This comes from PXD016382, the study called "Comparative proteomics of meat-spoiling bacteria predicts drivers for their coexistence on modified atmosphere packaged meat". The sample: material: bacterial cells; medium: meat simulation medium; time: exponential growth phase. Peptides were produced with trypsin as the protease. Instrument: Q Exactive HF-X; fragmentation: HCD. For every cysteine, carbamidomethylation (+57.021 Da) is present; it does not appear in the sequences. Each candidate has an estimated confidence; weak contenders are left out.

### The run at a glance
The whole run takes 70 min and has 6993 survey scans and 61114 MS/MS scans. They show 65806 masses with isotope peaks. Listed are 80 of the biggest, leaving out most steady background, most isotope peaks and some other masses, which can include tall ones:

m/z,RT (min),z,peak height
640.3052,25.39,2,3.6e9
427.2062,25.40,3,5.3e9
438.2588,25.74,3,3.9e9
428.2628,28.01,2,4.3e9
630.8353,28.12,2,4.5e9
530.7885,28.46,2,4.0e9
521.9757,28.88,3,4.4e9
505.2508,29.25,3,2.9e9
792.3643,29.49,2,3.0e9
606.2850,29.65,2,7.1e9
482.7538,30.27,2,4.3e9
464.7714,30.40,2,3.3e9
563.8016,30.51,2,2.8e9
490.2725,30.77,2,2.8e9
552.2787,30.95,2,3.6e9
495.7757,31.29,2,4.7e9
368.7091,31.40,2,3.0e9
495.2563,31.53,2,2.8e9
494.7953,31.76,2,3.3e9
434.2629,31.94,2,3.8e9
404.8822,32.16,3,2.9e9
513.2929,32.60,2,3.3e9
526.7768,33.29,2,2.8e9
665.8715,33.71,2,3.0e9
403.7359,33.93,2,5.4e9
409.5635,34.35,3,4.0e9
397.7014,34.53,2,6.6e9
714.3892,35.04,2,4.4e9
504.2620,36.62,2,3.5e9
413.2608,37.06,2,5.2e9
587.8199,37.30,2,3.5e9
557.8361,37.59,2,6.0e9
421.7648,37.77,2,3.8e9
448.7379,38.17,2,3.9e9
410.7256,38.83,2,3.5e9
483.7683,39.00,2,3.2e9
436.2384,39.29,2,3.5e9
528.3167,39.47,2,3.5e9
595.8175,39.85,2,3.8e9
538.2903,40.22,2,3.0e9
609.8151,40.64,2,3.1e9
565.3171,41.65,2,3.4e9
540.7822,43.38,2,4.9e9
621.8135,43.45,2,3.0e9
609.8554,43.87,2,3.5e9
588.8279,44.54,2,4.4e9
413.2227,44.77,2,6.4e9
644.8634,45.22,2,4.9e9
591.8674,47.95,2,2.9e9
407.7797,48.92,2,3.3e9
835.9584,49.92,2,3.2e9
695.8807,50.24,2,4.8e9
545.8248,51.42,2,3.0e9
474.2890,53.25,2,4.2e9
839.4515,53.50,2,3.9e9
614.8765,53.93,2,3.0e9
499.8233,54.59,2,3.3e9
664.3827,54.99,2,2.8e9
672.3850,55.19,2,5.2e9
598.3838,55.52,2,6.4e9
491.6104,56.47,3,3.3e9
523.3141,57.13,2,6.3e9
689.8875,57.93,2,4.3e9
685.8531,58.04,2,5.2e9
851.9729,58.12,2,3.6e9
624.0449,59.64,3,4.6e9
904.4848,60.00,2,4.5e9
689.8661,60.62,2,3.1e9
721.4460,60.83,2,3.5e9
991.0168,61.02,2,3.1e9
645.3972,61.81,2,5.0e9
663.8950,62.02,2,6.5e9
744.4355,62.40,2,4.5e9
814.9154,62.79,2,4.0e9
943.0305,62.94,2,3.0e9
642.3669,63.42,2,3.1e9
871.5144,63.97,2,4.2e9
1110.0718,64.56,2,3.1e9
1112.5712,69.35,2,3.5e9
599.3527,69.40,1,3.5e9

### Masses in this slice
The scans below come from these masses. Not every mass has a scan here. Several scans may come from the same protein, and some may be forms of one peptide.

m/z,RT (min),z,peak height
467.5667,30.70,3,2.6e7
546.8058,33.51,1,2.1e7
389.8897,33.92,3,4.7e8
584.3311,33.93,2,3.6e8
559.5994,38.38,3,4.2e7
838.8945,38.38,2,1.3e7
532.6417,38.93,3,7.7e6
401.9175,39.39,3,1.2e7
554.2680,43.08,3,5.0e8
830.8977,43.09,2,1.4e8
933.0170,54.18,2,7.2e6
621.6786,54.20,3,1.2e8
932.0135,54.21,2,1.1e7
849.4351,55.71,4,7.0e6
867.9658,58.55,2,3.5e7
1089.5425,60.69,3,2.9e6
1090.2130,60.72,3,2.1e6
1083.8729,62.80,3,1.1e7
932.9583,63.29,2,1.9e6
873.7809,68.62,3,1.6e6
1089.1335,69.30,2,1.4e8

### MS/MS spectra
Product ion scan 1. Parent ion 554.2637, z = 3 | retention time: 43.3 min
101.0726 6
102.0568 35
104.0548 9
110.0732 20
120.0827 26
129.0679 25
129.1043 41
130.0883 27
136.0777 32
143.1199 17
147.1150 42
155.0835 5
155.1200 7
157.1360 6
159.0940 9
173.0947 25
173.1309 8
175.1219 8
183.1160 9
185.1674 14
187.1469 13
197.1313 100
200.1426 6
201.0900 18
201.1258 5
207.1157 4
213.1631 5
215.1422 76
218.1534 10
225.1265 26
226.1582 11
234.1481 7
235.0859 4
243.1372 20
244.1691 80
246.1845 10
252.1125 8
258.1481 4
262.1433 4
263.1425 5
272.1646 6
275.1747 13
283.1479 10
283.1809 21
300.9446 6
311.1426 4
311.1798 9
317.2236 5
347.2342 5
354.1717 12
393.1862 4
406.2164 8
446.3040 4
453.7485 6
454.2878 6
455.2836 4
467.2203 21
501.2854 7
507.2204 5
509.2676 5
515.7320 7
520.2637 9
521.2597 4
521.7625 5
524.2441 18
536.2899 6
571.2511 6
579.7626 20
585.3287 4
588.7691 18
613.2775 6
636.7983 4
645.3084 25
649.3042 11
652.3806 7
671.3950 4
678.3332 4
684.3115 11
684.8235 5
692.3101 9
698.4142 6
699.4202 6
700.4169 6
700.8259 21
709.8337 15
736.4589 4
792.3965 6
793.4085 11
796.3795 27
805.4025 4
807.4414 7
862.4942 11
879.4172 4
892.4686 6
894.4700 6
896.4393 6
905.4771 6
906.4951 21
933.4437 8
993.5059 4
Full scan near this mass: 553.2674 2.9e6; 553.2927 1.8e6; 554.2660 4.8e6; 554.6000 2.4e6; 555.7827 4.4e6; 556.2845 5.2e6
Proposed peptides: {"EIELENHFENMGAK": "strong"}
Protein: Chaperonin GroEL (groL, A0A5F0MH59)
Peak identities: 101.0726 = int GA-28, 102.0568 = a1, 104.0548 = imm(M), 110.0732 = imm(H), 120.0827 = imm(F), 129.0679 = int GA, 129.1043 = y1-18, 130.0883 = y1-17, 147.1150 = y1, 200.1426 = y2-18, 201.1258 = y2-17, 215.1422 = a2, 218.1534 = y2, 225.1265 = b2-18, 243.1372 = b2, 252.1125 = int NH, 258.1481 = y3-17, 275.1747 = y3, 354.1717 = b3-18, 406.2164 = y4, 467.2203 = y8^2, 515.7320 = y9-17^2, 520.2637 = y5, 524.2441 = y9^2, 579.7626 = y10-18^2, 588.7691 = y10^2, 636.7983 = y11-17^2, 645.3084 = y11^2, 649.3042 = y6, 700.8259 = y12-18^2, 709.8337 = y12^2, 796.3795 = y7, 933.4437 = y8

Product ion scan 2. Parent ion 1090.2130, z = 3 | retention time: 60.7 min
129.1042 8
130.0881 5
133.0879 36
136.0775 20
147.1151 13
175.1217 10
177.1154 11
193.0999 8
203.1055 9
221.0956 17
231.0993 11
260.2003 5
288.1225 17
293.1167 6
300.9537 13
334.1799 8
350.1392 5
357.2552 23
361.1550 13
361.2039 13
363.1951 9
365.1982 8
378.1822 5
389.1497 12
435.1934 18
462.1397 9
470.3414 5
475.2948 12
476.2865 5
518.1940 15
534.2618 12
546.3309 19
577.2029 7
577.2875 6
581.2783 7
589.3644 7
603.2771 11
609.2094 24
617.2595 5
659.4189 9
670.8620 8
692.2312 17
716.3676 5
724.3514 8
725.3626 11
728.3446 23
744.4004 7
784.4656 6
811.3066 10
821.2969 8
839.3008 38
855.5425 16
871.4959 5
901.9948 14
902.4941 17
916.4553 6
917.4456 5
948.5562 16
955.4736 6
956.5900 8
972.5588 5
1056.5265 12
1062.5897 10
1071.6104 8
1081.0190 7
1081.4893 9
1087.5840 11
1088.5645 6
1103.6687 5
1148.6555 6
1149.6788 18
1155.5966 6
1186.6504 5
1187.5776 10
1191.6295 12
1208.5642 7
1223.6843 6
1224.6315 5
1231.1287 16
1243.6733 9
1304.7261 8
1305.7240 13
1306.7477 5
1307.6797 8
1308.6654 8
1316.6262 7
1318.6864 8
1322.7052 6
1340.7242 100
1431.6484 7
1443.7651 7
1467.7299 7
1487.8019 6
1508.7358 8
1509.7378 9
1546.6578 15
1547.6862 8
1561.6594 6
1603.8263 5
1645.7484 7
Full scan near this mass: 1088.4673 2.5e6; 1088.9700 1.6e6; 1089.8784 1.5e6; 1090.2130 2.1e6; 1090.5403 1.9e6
Proposed peptides: {"GYLSQYM(+15.99)VTDNDKMEAVLENPYVLITDK as its M+3 isotope": "weak", "GYLSQYMVTDNDKM(+15.99)EAVLENPYVLITDK as its M+3 isotope": "very weak"}
Protein: Chaperonin GroEL (groL, A0A5F0MH59)
Peak identities (top candidate): 129.1042 = y1-18, 130.0881 = y1-17, 136.0775 = imm(Y), 147.1151 = y1, 193.0999 = a2, 221.0956 = b2, 334.1799 = b3, 363.1951 = y3, 476.2865 = y4, 589.3644 = y5, 948.5562 = y8, 1062.5897 = y9, 1191.6295 = y10, 1304.7261 = y11, 1305.7240 = y11 isotope

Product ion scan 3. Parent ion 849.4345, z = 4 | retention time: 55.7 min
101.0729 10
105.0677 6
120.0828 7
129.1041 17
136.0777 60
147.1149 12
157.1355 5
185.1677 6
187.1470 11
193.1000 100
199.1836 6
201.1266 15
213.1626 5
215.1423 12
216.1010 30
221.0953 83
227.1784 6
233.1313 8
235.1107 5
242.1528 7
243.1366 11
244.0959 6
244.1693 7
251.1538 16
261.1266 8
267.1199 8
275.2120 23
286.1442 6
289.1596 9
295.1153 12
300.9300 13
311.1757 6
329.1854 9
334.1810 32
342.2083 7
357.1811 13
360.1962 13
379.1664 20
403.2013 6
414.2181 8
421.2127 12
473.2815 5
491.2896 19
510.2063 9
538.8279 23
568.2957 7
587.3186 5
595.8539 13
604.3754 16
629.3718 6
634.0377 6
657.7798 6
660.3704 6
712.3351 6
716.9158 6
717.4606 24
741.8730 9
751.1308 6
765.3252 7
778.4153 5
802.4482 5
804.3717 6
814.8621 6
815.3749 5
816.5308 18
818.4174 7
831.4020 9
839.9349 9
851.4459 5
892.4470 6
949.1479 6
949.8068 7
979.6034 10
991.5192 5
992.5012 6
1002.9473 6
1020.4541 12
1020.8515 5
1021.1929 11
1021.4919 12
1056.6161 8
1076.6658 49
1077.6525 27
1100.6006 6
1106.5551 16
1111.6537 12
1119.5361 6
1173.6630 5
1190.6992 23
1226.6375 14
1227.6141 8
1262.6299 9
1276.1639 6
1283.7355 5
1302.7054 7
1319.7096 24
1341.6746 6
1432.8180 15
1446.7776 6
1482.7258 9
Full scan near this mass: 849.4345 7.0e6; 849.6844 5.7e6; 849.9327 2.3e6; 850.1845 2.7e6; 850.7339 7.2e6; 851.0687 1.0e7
Proposed peptides: {"GYLSQYMVTDNDKM(+15.99)EAVLENPYVLITDKK as its M+1 isotope": "strong"}
Protein: Chaperonin GroEL (groL, A0A5F0MH59)
Peak identities: 101.0729 = imm(Q), 129.1041 = y1-18, 136.0777 = imm(Y), 147.1149 = y1, 185.1677 = int VL-28, 187.1470 = int IT-28, 193.1000 = a2, 199.1836 = int LI-28, 201.1266 = int LS, 213.1626 = int VL, 215.1423 = int IT, 216.1010 = int SQ, 221.0953 = b2, 227.1784 = int LI, 233.1313 = int PY-28, 243.1366 = int LE, 244.0959 = int EN, 261.1266 = int PY, 267.1199 = int YM-28, 275.2120 = y2, 295.1153 = int YM, 311.1757 = int LSQ-18, 329.1854 = int LSQ, 334.1810 = b3, 342.2083 = int VLE, 357.1811 = int LEN, 360.1962 = int PYV, 379.1664 = int SQY, 403.2013 = b4-18, 421.2127 = b4, 473.2815 = y4-18, 491.2896 = y4, 510.2063 = int SQYM, 538.8279 = y9^2, 595.8539 = y10^2, 604.3754 = y5, 660.3704 = y11^2, 712.3351 = b6, 716.9158 = y12^2, 717.4606 = y6, 816.5308 = y7, 949.1479 = y24^3, 979.6034 = y8, 1020.8515 = y26^3, 1021.1929 = y26^3 isotope, 1173.6630 = y10-17, 1190.6992 = y10, 1226.6375 = y21^2, 1276.1639 = y22^2, 1302.7054 = y11-17, 1341.6746 = y23^2, 1432.8180 = y12

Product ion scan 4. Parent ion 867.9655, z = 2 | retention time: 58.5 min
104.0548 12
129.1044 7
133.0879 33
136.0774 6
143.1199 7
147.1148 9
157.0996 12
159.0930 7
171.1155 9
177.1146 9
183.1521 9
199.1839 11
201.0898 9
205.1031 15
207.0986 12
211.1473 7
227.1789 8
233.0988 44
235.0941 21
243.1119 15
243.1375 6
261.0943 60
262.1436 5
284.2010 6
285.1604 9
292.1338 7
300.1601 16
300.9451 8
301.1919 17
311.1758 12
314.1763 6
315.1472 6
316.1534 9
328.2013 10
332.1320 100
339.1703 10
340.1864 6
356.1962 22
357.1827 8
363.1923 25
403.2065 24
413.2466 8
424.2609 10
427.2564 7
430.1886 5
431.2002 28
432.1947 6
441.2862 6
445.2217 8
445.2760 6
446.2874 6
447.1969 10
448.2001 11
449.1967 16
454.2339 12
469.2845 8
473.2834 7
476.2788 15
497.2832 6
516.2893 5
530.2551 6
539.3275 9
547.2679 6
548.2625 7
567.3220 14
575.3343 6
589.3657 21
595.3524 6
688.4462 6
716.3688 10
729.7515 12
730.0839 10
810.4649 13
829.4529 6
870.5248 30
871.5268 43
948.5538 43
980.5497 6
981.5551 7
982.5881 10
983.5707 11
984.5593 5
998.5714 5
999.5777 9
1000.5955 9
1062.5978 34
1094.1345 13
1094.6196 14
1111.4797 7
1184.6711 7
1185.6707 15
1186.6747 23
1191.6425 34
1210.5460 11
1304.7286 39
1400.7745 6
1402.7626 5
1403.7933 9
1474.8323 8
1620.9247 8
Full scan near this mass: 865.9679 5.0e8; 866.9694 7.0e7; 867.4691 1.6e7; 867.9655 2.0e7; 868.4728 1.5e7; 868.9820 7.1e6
Proposed peptides: {"MEAVLENPYVLITDK": "very strong"}
Protein: Chaperonin GroEL (groL, A0A5F0MH59)
Peak identities: 104.0548 = imm(M), 129.1044 = y1-18, 136.0774 = imm(Y), 147.1148 = y1, 233.0988 = a2, 261.0943 = b2, 262.1436 = y2, 284.2010 = int AVL, 300.1601 = int EAV, 332.1320 = b3, 339.1703 = int LEN-18, 357.1827 = int LEN, 363.1923 = y3, 403.2065 = a4, 413.2466 = int EAVL, 431.2002 = b4, 454.2339 = int LENP, 473.2834 = int PYVL, 476.2788 = y4, 589.3657 = y5, 948.5538 = y8, 1062.5978 = y9, 1191.6425 = y10, 1304.7286 = y11, 1403.7933 = y12, 1474.8323 = y13

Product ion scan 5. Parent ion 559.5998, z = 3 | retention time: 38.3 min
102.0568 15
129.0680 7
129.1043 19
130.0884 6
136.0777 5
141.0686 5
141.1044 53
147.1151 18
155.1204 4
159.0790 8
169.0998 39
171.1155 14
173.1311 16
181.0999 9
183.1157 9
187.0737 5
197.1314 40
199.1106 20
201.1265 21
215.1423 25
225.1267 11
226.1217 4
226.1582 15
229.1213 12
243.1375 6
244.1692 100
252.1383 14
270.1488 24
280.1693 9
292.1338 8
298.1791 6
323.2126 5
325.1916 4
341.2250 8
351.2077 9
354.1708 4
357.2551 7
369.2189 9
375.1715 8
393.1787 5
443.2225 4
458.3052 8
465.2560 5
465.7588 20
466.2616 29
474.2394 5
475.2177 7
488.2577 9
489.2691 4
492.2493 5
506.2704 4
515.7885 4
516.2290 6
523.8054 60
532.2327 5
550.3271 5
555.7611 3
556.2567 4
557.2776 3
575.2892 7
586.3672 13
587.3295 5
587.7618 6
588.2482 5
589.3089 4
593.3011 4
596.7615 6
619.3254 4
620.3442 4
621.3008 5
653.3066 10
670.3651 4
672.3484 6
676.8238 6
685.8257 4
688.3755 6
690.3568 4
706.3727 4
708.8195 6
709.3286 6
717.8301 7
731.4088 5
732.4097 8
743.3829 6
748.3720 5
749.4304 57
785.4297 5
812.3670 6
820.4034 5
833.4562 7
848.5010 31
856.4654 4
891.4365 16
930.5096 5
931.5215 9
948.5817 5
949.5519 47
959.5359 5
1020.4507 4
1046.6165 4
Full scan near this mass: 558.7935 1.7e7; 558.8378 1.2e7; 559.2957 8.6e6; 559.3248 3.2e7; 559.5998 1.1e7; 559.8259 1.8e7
Compared with scan 1, the neutral mass is about 16.01 Da heavier. The peaks in common include that scan's b2 and y1. Shifted by that mass, divided by the ion's charge: that scan's y8^2 to 475.2177, y10^2 to 596.7615, y11^2 to 653.3066, y12^2 to 717.8301.
Proposed peptides: {"EIELENHFENM(+15.99)GAK": "strong"}
Protein: Chaperonin GroEL (groL, A0A5F0MH59)
Peak identities: 102.0568 = a1, 129.1043 = y1-18, 130.0884 = y1-17, 147.1151 = y1, 201.1265 = y2-17, 215.1423 = a2, 225.1267 = b2-18, 243.1375 = b2, 354.1708 = b3-18, 443.2225 = y8-64^2, 475.2177 = y8^2, 532.2327 = y9^2, 587.7618 = y10-18^2, 588.2482 = y10-17^2, 596.7615 = y10^2, 653.3066 = y11^2, 685.8257 = y12-64^2, 708.8195 = y12-18^2, 717.8301 = y12^2, 748.3720 = y7-64, 812.3670 = y7
Likely also present: APTVYQTIPK, charge 2, m/z 559.32; its peaks: 169.0998 = b2, 244.1692 = y2, 270.1488 = b3, 357.2551 = y3, 369.2189 = b4, 458.3052 = y4, 749.4304 = y6, 848.5010 = y7, 949.5519 = y8

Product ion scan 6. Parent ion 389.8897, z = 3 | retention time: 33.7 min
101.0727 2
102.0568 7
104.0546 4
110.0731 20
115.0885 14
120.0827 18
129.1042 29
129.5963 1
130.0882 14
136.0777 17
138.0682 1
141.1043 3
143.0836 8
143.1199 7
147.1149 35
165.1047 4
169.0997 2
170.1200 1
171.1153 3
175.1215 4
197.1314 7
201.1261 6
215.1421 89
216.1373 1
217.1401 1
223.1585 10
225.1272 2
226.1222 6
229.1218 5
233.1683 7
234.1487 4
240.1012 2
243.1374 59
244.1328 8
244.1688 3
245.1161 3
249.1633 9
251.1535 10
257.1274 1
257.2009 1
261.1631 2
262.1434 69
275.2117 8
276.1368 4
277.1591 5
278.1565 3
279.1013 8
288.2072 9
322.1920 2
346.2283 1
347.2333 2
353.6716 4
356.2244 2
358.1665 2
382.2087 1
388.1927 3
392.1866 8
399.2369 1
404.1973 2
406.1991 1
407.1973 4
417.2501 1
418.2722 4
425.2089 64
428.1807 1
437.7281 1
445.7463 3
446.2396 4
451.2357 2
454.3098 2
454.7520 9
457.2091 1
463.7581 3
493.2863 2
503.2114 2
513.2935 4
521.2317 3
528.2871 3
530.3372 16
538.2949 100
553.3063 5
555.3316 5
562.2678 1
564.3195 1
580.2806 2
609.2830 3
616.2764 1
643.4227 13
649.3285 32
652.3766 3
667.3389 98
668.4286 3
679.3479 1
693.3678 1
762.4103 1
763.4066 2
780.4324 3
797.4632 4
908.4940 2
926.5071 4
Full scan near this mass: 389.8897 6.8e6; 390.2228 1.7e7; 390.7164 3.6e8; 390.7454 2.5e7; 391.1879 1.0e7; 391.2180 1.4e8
Proposed peptides: {"AAVEELHAISK": "very strong"}
Protein: Chaperonin GroEL (groL, A0A5F0MH59)
Peak identities: 102.0568 = imm(E), 110.0731 = imm(H), 115.0885 = a2, 129.1042 = y1-18, 130.0882 = y1-17, 143.0836 = b2, 147.1149 = y1, 201.1261 = y4-17^2, 216.1373 = y2-18, 234.1487 = y2, 322.1920 = int LHA, 347.2333 = y3, 358.1665 = int VEE, 399.2369 = y7^2, 418.2722 = y4, 451.2357 = int ELHA, 454.7520 = y8-18^2, 463.7581 = y8^2, 513.2935 = y9^2, 555.3316 = y5, 780.4324 = y7-17, 797.4632 = y7, 908.4940 = y8-18, 926.5071 = y8

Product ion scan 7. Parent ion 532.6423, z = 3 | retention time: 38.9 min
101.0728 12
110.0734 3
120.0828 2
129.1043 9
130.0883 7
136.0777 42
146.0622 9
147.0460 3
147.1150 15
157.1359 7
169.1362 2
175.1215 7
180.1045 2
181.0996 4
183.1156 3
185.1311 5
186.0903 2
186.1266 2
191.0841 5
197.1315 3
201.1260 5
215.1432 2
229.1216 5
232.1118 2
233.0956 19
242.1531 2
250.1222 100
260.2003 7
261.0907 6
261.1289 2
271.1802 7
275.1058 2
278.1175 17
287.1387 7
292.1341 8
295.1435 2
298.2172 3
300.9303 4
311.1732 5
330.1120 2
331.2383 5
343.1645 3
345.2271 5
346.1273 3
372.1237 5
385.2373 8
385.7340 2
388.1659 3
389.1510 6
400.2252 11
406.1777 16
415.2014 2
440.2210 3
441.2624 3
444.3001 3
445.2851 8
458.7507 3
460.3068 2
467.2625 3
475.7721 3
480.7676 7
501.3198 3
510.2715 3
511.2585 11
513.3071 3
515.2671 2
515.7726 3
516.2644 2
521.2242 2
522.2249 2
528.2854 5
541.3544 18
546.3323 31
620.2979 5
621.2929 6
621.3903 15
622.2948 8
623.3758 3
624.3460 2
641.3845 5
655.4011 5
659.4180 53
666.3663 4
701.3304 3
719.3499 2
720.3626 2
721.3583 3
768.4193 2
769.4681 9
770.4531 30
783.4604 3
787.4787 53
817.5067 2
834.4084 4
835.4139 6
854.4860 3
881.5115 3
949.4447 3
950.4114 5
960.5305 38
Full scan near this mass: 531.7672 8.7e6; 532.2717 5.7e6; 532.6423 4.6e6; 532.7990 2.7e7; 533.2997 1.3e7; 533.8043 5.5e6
Proposed peptides: {"EGLKNVTAGANPVGIR": "strong"}
Protein: Chaperonin GroEL (groL, A0A5F0MH59)
Peak identities: 175.1215 = y1, 271.1802 = y5^2, 345.2271 = y3, 444.3001 = y4, 528.2854 = b11^2, 541.3544 = y5, 624.3460 = b6-17, 655.4011 = y6, 783.4604 = y8
Likely also present: NYQLTNAIK, charge 2, m/z 532.80; its peaks: 147.1150 = y1, 260.2003 = y2, 278.1175 = b2, 331.2383 = y3, 406.1777 = b3, 445.2851 = y4, 546.3323 = y5, 659.4180 = y6, 787.4787 = y7

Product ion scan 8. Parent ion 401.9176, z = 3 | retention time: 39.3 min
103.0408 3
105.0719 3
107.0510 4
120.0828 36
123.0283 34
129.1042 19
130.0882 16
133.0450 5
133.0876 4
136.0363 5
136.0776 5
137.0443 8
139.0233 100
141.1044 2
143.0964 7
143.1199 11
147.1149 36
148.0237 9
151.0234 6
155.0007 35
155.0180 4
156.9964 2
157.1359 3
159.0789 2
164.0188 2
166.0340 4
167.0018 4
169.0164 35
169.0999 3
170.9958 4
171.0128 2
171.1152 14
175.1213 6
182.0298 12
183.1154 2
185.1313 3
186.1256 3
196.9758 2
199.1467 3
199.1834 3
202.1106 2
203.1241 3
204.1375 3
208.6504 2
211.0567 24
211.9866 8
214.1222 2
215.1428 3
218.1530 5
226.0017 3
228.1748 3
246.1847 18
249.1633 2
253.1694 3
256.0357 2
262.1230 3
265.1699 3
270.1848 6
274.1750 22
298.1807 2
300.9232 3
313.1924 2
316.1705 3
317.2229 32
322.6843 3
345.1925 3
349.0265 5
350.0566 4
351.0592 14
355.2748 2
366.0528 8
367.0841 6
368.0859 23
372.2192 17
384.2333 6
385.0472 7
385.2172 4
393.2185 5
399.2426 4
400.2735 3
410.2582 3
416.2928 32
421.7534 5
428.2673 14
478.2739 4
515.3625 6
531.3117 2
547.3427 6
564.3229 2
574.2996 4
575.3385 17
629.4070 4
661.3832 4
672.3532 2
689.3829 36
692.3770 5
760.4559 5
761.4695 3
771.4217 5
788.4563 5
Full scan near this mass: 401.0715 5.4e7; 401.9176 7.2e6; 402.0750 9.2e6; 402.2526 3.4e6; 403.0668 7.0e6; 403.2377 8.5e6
Proposed peptides: {"LRGTFNVVAVK": "weak", "IRGTFNVVAVK": "weak"}
Protein: Chaperonin GroEL (groL, A0A5F0MH59)
Peak identities (top candidate): 120.0828 = imm(F), 129.1042 = y1-18, 130.0882 = y1-17, 147.1149 = y1, 208.6504 = y4^2, 228.1748 = y2-18, 246.1847 = y2, 253.1694 = b2-17, 270.1848 = int VVA, 313.1924 = int NVV, 317.2229 = y3, 345.1925 = b6^2, 400.2735 = a4, 410.2582 = b4-18, 416.2928 = y4, 428.2673 = b4, 515.3625 = y5, 547.3427 = a5, 575.3385 = b5, 629.4070 = y6, 661.3832 = a6, 672.3532 = b6-17, 689.3829 = b6, 760.4559 = a7, 771.4217 = b7-17, 788.4563 = b7

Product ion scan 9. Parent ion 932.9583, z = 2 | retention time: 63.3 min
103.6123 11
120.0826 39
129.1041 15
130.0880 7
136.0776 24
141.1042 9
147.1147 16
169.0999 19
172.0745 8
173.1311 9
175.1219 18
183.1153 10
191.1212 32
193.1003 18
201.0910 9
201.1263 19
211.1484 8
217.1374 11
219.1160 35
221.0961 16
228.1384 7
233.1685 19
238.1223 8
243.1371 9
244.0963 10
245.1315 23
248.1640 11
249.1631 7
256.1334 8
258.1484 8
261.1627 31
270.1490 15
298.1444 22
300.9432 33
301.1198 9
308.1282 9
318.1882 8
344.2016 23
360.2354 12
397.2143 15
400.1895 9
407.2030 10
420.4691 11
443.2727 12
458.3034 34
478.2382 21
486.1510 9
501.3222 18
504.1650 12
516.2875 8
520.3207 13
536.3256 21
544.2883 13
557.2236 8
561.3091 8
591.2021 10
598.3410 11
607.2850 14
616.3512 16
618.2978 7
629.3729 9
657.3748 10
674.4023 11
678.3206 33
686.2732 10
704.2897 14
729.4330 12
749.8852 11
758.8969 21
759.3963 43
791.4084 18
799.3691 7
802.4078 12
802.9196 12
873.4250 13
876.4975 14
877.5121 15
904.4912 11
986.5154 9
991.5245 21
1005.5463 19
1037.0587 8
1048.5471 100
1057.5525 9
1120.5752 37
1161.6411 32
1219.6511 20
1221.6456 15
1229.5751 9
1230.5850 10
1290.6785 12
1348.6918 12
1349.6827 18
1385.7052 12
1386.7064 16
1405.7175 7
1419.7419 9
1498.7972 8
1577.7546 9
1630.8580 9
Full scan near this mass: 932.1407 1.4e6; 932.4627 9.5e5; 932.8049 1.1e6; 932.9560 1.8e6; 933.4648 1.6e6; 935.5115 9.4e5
Proposed peptides: {"ISSGDDEIGSLIAEAMEK": "very strong"}
Protein: Chaperonin GroEL (groL, A0A5F0MH59)
Peak identities: 129.1041 = y1-18, 130.0880 = y1-17, 147.1147 = y1, 173.1311 = a2, 183.1153 = b2-18, 201.1263 = b2, 258.1484 = y2-18, 270.1490 = b3-18, 407.2030 = y3, 478.2382 = y4, 557.2236 = b6-18, 607.2850 = y5, 678.3206 = y6, 686.2732 = b7-18, 704.2897 = b7, 791.4084 = y7, 904.4912 = y8, 991.5245 = y9, 1048.5471 = y10, 1161.6411 = y11, 1290.6785 = y12, 1405.7175 = y13, 1577.7546 = y15

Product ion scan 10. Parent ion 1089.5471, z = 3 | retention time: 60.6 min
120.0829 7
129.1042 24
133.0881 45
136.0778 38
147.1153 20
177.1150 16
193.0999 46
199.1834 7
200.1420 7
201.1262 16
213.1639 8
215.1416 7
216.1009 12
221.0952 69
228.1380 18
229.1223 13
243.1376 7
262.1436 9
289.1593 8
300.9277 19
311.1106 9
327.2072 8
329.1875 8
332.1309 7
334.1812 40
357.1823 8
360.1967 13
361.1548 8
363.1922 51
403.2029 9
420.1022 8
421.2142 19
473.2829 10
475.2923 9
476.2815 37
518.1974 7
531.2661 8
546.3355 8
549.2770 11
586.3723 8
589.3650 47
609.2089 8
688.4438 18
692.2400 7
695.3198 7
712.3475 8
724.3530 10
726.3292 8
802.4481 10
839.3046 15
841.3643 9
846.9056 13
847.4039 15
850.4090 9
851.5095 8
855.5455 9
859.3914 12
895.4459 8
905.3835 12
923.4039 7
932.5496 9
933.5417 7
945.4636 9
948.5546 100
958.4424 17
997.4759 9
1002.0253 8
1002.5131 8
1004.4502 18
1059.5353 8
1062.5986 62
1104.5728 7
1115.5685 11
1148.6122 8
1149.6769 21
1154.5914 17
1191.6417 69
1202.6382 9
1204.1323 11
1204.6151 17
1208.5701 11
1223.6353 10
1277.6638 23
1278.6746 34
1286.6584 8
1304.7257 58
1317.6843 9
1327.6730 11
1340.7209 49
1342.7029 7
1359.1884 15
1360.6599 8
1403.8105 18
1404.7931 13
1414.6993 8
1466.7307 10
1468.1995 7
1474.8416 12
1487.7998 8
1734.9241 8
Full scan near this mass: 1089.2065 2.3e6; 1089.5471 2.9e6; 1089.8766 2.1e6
Proposed peptides: {"GYLSQYM(+15.99)VTDNDKMEAVLENPYVLITDK as its M+1 isotope": "very strong"}
Protein: Chaperonin GroEL (groL, A0A5F0MH59)
Peak identities: 129.1042 = y1-18, 136.0778 = imm(Y), 147.1153 = y1, 193.0999 = a2, 201.1262 = int LS, 213.1639 = int VL, 215.1416 = int IT, 216.1009 = int SQ, 221.0952 = b2, 243.1376 = int LE, 262.1436 = y2, 311.1106 = int YM(+15.99), 329.1875 = int LSQ, 332.1309 = int MEA, 334.1812 = b3, 357.1823 = int LEN, 360.1967 = int PYV, 363.1922 = y3, 403.2029 = b4-18, 421.2142 = b4, 473.2829 = int PYVL, 476.2815 = y4, 531.2661 = b5-18, 549.2770 = b5, 586.3723 = int PYVLI, 589.3650 = y5, 695.3198 = b6-17, 712.3475 = b6, 802.4481 = y14^2, 841.3643 = b7-18, 923.4039 = b16-17^2, 948.5546 = y8, 958.4424 = b8, 1062.5986 = y9, 1154.5914 = y20^2, 1191.6417 = y10, 1204.1323 = y21^2, 1304.7257 = y11, 1359.1884 = y23^2, 1403.8105 = y12, 1414.6993 = y24-17^2, 1466.7307 = y25^2, 1474.8416 = y13, 1734.9241 = y15

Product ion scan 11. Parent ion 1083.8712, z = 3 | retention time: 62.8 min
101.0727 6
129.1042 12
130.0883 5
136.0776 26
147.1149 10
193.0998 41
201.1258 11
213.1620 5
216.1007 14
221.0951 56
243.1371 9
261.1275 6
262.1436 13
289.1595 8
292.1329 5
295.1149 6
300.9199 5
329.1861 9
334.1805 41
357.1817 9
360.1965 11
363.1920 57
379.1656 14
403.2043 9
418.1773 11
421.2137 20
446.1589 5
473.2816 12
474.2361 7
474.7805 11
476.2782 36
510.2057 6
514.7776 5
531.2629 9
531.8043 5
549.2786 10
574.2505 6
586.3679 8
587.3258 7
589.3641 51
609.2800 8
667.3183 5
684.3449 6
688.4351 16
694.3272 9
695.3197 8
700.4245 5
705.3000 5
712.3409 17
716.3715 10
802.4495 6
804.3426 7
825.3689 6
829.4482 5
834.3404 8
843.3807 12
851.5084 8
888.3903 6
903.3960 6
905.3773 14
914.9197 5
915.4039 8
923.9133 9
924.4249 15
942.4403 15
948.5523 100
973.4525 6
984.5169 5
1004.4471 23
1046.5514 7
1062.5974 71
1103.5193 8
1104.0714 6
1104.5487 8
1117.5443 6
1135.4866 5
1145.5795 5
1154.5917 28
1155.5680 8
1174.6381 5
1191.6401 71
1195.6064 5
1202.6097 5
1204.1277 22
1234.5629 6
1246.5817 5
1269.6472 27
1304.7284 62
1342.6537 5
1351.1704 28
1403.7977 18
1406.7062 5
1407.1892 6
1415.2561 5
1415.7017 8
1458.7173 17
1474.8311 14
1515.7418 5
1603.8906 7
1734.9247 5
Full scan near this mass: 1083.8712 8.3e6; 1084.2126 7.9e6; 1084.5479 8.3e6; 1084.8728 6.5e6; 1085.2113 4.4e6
Relative to scan 4, the neutral mass is about 1514.68 Da heavier. Recurring here: that scan's y4, y5, y8, y9, y10, y11, y12 and y13.
Proposed peptides: {"GYLSQYMVTDNDKMEAVLENPYVLITDK": "strong"}
Protein: Chaperonin GroEL (groL, A0A5F0MH59)
Peak identities: 101.0727 = imm(Q), 129.1042 = y1-18, 130.0883 = y1-17, 136.0776 = imm(Y), 147.1149 = y1, 193.0998 = a2, 201.1258 = int LS, 213.1620 = int VL, 216.1007 = int SQ, 221.0951 = b2, 243.1371 = int LE, 261.1275 = int PY, 262.1436 = y2, 292.1329 = int QY, 295.1149 = int YM, 329.1861 = int LSQ, 334.1805 = b3, 357.1817 = int LEN, 360.1965 = int PYV, 363.1920 = y3, 379.1656 = int SQY, 403.2043 = b4-18, 421.2137 = b4, 446.1589 = int TDND, 473.2816 = int PYVL, 474.7805 = y8^2, 476.2782 = y4, 510.2057 = int SQYM, 531.2629 = b5-18, 531.8043 = y9^2, 549.2786 = b5, 586.3679 = int PYVLI, 587.3258 = y10-18^2, 589.3641 = y5, 684.3449 = a6, 688.4351 = y6, 694.3272 = b6-18, 695.3197 = b6-17, 712.3409 = b6, 802.4495 = y14^2, 825.3689 = b7-18, 843.3807 = b7, 888.3903 = b15^2, 914.9197 = b16-18^2, 915.4039 = b16-17^2, 923.9133 = b16^2, 948.5523 = y8, 973.4525 = b17^2, 1046.5514 = y18^2, 1062.5974 = y9, 1104.0714 = y19^2, 1145.5795 = y20-18^2, 1154.5917 = y20^2, 1191.6401 = y10, 1195.6064 = y21-17^2, 1204.1277 = y21^2, 1269.6472 = y22^2, 1304.7284 = y11, 1342.6537 = y23-17^2, 1351.1704 = y23^2, 1403.7977 = y12, 1406.7062 = y24-17^2, 1458.7173 = y25^2, 1474.8311 = y13, 1603.8906 = y14, 1734.9247 = y15

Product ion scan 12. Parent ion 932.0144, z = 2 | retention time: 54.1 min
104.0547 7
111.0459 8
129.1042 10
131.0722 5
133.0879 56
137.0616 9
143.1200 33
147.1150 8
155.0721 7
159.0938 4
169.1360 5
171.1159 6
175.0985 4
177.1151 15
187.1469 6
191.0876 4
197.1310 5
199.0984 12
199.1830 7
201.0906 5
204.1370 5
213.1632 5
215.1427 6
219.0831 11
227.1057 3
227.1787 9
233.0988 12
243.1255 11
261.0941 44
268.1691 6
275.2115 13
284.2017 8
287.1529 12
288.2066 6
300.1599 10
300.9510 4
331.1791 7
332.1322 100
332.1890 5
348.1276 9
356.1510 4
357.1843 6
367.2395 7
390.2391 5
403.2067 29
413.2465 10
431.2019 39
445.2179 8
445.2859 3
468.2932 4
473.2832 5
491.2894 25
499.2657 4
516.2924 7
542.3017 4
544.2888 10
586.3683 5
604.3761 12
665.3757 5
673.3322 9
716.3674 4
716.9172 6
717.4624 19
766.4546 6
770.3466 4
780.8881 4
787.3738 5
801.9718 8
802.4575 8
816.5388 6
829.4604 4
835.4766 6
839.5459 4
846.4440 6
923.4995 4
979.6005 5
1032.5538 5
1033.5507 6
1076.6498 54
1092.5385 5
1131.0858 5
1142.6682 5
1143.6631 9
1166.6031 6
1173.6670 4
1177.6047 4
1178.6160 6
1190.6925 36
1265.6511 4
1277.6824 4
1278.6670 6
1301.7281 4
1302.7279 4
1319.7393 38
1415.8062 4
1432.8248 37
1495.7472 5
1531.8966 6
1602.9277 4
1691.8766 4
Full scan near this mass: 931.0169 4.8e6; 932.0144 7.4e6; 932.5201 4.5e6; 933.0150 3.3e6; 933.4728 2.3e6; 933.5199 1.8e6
Relative to scan 4, this peptide measures about 128.10 Da heavier. Recurring here: that scan's b2, b3, b4 and y1. Moved by the same mass: scan 4's y2 to 390.2391 (y3 here), y3 to 491.2894 (y4 here), y4 to 604.3761 (y5 here), y5 to 717.4624 (y6 here), y8 to 1076.6498 (y9 here).
Proposed peptides: {"MEAVLENPYVLITDKK": "very strong"}
Protein: Chaperonin GroEL (groL, A0A5F0MH59)
Peak identities: 104.0547 = imm(M), 129.1042 = y1-18, 143.1200 = int AV-28, 147.1150 = y1, 171.1159 = int AV, 187.1469 = int IT-28, 197.1310 = int IT-18, 199.1830 = int LI-28, 201.0906 = int EA, 213.1632 = int VL, 215.1427 = int IT, 227.1787 = int LI, 233.0988 = a2, 261.0941 = b2, 275.2115 = y2, 284.2017 = int AVL, 300.1599 = int EAV, 332.1322 = b3, 357.1843 = int LEN, 390.2391 = y3, 403.2067 = a4, 413.2465 = int EAVL, 431.2019 = b4, 473.2832 = y4-18, 491.2894 = y4, 516.2924 = a5, 544.2888 = b5, 586.3683 = y5-18, 604.3761 = y5, 673.3322 = b6, 716.9172 = y12^2, 717.4624 = y6, 766.4546 = y13^2, 770.3466 = b7-17, 787.3738 = b7, 801.9718 = y14^2, 923.4995 = p-17^2, 979.6005 = y8, 1076.6498 = y9, 1173.6670 = y10-17, 1190.6925 = y10, 1301.7281 = y11-18, 1302.7279 = y11-18 isotope, 1319.7393 = y11, 1415.8062 = y12-17, 1432.8248 = y12, 1531.8966 = y13, 1602.9277 = y14

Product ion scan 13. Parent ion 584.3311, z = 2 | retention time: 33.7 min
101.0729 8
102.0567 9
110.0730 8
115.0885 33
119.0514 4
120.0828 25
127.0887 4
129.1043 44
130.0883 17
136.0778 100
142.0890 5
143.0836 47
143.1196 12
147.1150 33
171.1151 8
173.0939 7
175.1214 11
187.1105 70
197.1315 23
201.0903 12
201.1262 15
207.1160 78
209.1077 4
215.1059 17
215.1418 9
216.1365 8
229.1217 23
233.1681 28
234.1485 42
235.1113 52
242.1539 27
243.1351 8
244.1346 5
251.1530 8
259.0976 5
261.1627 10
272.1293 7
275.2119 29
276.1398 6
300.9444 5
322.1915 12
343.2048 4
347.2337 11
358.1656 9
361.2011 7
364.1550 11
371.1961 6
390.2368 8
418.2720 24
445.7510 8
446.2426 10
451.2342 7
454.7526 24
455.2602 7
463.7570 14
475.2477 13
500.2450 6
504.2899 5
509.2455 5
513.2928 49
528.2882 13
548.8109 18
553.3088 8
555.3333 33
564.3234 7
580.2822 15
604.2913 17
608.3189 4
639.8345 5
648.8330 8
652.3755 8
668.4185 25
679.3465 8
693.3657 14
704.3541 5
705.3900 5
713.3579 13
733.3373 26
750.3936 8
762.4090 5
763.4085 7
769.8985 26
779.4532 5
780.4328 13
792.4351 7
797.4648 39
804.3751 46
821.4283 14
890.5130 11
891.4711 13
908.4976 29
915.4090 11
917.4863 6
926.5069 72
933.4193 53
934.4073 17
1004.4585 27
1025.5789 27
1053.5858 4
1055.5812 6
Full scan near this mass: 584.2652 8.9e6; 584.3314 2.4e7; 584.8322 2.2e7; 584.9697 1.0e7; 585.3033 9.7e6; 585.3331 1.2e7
Same neutral mass as scan 6, at another charge and at about the same time. The peaks in common include scan 6's y2, y3, y4, y5, y7, y8, y8^2 and y9^2.
Proposed peptides: {"AAVEELHAISK": "very strong"}
Protein: Chaperonin GroEL (groL, A0A5F0MH59)
Peak identities: 102.0567 = imm(E), 110.0730 = imm(H), 115.0885 = a2, 129.1043 = y1-18, 130.0883 = y1-17, 143.0836 = b2, 147.1150 = y1, 216.1365 = y2-18, 234.1485 = y2, 242.1539 = b3, 322.1915 = int LHA, 343.2048 = a4, 347.2337 = y3, 358.1656 = int VEE, 371.1961 = b4, 418.2720 = y4, 451.2342 = int ELHA, 454.7526 = y8-18^2, 463.7570 = y8^2, 500.2450 = b5, 504.2899 = y9-18^2, 509.2455 = int EELH, 513.2928 = y9^2, 548.8109 = y10^2, 555.3333 = y5, 668.4185 = y6, 750.3936 = b7, 779.4532 = y7-18, 780.4328 = y7-17, 797.4648 = y7, 821.4283 = b8, 908.4976 = y8-18, 926.5069 = y8, 1025.5789 = y9

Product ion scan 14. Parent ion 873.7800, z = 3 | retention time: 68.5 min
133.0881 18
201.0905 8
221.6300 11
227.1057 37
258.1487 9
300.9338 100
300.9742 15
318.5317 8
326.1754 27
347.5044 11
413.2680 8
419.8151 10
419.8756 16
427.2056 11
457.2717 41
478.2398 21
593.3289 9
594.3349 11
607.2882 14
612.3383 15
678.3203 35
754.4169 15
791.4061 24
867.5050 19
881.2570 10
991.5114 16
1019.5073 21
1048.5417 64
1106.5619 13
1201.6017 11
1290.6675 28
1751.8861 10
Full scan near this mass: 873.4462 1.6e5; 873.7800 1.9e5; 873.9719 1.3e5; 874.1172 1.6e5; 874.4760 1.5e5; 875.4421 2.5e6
Proposed peptides: {"EAIAQVAAISSGDDEIGSLIAEAMEK as its M+1 isotope": "strong"}
Protein: Chaperonin GroEL (groL, A0A5F0MH59)
Peak identities: 201.0905 = b2, 258.1487 = y2-18, 478.2398 = y4, 594.3349 = b6-18, 607.2882 = y5, 612.3383 = b6, 678.3203 = y6, 754.4169 = b8, 791.4061 = y7, 867.5050 = b9, 991.5114 = y9, 1048.5417 = y10, 1290.6675 = y12

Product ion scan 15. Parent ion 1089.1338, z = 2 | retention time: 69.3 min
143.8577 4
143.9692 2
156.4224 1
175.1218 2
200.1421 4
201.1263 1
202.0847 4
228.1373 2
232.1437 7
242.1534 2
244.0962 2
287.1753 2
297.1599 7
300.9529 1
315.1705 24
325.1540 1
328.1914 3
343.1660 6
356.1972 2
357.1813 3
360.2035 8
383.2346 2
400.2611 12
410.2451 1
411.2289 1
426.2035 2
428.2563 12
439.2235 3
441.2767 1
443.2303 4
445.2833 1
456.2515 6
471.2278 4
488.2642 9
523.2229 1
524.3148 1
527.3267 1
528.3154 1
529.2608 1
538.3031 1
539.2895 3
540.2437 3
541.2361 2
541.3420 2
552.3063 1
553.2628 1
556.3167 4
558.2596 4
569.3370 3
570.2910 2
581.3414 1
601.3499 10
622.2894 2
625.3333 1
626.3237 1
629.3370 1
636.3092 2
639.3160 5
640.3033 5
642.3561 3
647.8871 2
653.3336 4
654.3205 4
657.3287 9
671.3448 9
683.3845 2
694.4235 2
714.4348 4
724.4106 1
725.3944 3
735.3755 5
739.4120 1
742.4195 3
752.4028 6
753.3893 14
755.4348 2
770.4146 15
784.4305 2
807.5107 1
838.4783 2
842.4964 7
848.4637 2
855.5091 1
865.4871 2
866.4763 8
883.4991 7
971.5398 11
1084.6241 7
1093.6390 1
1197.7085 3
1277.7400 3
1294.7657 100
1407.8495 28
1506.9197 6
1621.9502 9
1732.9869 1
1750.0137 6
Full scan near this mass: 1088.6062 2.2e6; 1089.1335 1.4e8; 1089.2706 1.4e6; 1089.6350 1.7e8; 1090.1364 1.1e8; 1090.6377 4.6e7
Proposed peptides: {"ISNIQDVLPLLEQILQQGR": "very strong"}
Protein: Chaperonin GroEL (groL, A0A5F0MH59)
Peak identities: 175.1218 = y1, 200.1421 = int NI-28, 201.1263 = b2, 202.0847 = int SN, 228.1373 = int NI, 232.1437 = y2, 242.1534 = int IQ, 244.0962 = int QD, 287.1753 = a3, 297.1599 = b3-18, 315.1705 = b3, 328.1914 = int DVL, 343.1660 = int QDV, 356.1972 = int NIQ, 357.1813 = int IQD, 360.2035 = y3, 400.2611 = a4, 410.2451 = b4-18, 411.2289 = b4-17, 428.2563 = b4, 443.2303 = int SNIQ, 456.2515 = int IQDV, 471.2278 = int NIQD, 488.2642 = y4, 538.3031 = b5-18, 539.2895 = b5-17, 556.3167 = b5, 581.3414 = int PLLEQ, 601.3499 = y5, 647.8871 = y11^2, 653.3336 = b6-18, 654.3205 = b6-17, 671.3448 = b6, 694.4235 = int PLLEQI, 714.4348 = y6, 742.4195 = a7, 752.4028 = b7-18, 753.3893 = b7-17, 770.4146 = b7, 842.4964 = y7, 855.5091 = a8, 865.4871 = b8-18, 866.4763 = b8-17, 883.4991 = b8, 971.5398 = y8, 1084.6241 = y9, 1093.6390 = b10, 1197.7085 = y10, 1277.7400 = y11-17, 1294.7657 = y11, 1407.8495 = y12, 1506.9197 = y13, 1621.9502 = y14, 1732.9869 = y15-17, 1750.0137 = y15

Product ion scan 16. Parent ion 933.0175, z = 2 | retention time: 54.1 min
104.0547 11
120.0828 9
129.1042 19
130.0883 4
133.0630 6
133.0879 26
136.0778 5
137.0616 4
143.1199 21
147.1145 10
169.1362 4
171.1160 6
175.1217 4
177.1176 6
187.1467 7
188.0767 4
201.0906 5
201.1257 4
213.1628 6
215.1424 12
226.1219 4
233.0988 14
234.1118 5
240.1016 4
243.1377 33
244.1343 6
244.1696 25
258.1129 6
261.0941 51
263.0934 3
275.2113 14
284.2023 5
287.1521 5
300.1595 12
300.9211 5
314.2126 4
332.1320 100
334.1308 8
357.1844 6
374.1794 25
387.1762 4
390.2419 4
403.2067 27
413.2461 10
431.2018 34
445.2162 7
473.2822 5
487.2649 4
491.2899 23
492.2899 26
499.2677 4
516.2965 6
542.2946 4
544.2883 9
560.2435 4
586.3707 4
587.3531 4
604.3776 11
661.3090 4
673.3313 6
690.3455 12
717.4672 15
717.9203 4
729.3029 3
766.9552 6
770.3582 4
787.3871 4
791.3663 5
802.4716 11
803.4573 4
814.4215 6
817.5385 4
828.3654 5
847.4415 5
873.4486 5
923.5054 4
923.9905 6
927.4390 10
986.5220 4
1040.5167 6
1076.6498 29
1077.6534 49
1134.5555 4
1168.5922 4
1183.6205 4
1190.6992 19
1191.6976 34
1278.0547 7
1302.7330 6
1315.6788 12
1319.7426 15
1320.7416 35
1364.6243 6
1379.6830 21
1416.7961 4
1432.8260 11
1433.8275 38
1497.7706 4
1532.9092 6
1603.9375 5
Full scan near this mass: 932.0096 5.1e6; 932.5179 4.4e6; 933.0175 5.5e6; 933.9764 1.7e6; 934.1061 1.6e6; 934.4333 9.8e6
Proposed peptides: {"MEAVLENPYVLITDKK as its M+2 isotope": "very strong"}
Protein: Chaperonin GroEL (groL, A0A5F0MH59)
Peak identities: 104.0547 = imm(M), 129.1042 = y1-18, 130.0883 = y1-17, 136.0778 = imm(Y), 147.1145 = y1, 233.0988 = a2, 261.0941 = b2, 275.2113 = y2, 284.2023 = int AVL, 300.1595 = int EAV, 332.1320 = b3, 357.1844 = int LEN, 390.2419 = y3, 403.2067 = a4, 413.2461 = int EAVL, 431.2018 = b4, 473.2822 = y4-18, 491.2899 = y4, 516.2965 = a5, 544.2883 = b5, 586.3707 = int PYVLI, 587.3531 = y5-17, 604.3776 = y5, 673.3313 = b6, 717.4672 = y6, 923.5054 = p-17^2, 1076.6498 = y9, 1077.6534 = y9 isotope, 1190.6992 = y10, 1191.6976 = y10 isotope, 1319.7426 = y11, 1320.7416 = y11 isotope, 1432.8260 = y12, 1433.8275 = y12 isotope

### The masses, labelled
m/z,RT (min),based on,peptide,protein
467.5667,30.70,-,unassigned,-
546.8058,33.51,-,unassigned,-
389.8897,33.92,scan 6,AAVEELHAISK,groL
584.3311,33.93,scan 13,AAVEELHAISK,groL
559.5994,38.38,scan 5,EIELENHFENM(+15.99)GAK,groL
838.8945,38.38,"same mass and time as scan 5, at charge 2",EIELENHFENM(+15.99)GAK,groL
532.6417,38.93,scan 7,EGLKNVTAGANPVGIR,groL
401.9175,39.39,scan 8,LRGTFNVVAVK (I or L uncertain),groL
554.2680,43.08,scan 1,EIELENHFENMGAK,groL
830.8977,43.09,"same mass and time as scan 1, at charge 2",EIELENHFENMGAK,groL
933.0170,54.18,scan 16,MEAVLENPYVLITDKK as its M+2 isotope,groL
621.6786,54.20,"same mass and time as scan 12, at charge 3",MEAVLENPYVLITDKK,groL
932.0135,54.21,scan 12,MEAVLENPYVLITDKK,groL
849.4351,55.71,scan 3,GYLSQYMVTDNDKM(+15.99)EAVLENPYVLITDKK as its M+1 isotope,groL
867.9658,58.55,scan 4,MEAVLENPYVLITDK,groL
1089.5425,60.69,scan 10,GYLSQYM(+15.99)VTDNDKMEAVLENPYVLITDK as its M+1 isotope,groL
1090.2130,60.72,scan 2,GYLSQYM(+15.99)VTDNDKMEAVLENPYVLITDK as its M+3 isotope (site uncertain),groL
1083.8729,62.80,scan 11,GYLSQYMVTDNDKMEAVLENPYVLITDK,groL
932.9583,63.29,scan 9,ISSGDDEIGSLIAEAMEK,groL
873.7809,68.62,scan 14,EAIAQVAAISSGDDEIGSLIAEAMEK as its M+1 isotope,groL
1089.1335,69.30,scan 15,ISNIQDVLPLLEQILQQGR,groL

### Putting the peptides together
- Scans 1, 2, 3, 4, 5, 6, 7, 8, 9, 10, 11, 12, 13, 14, 15 and 16: 11 peptides of Chaperonin GroEL (groL, A0A5F0MH59). These scans cover residues 58-71, 101-116, 125-135, 141-166, 196-243 and 265-275 of its 542 residues.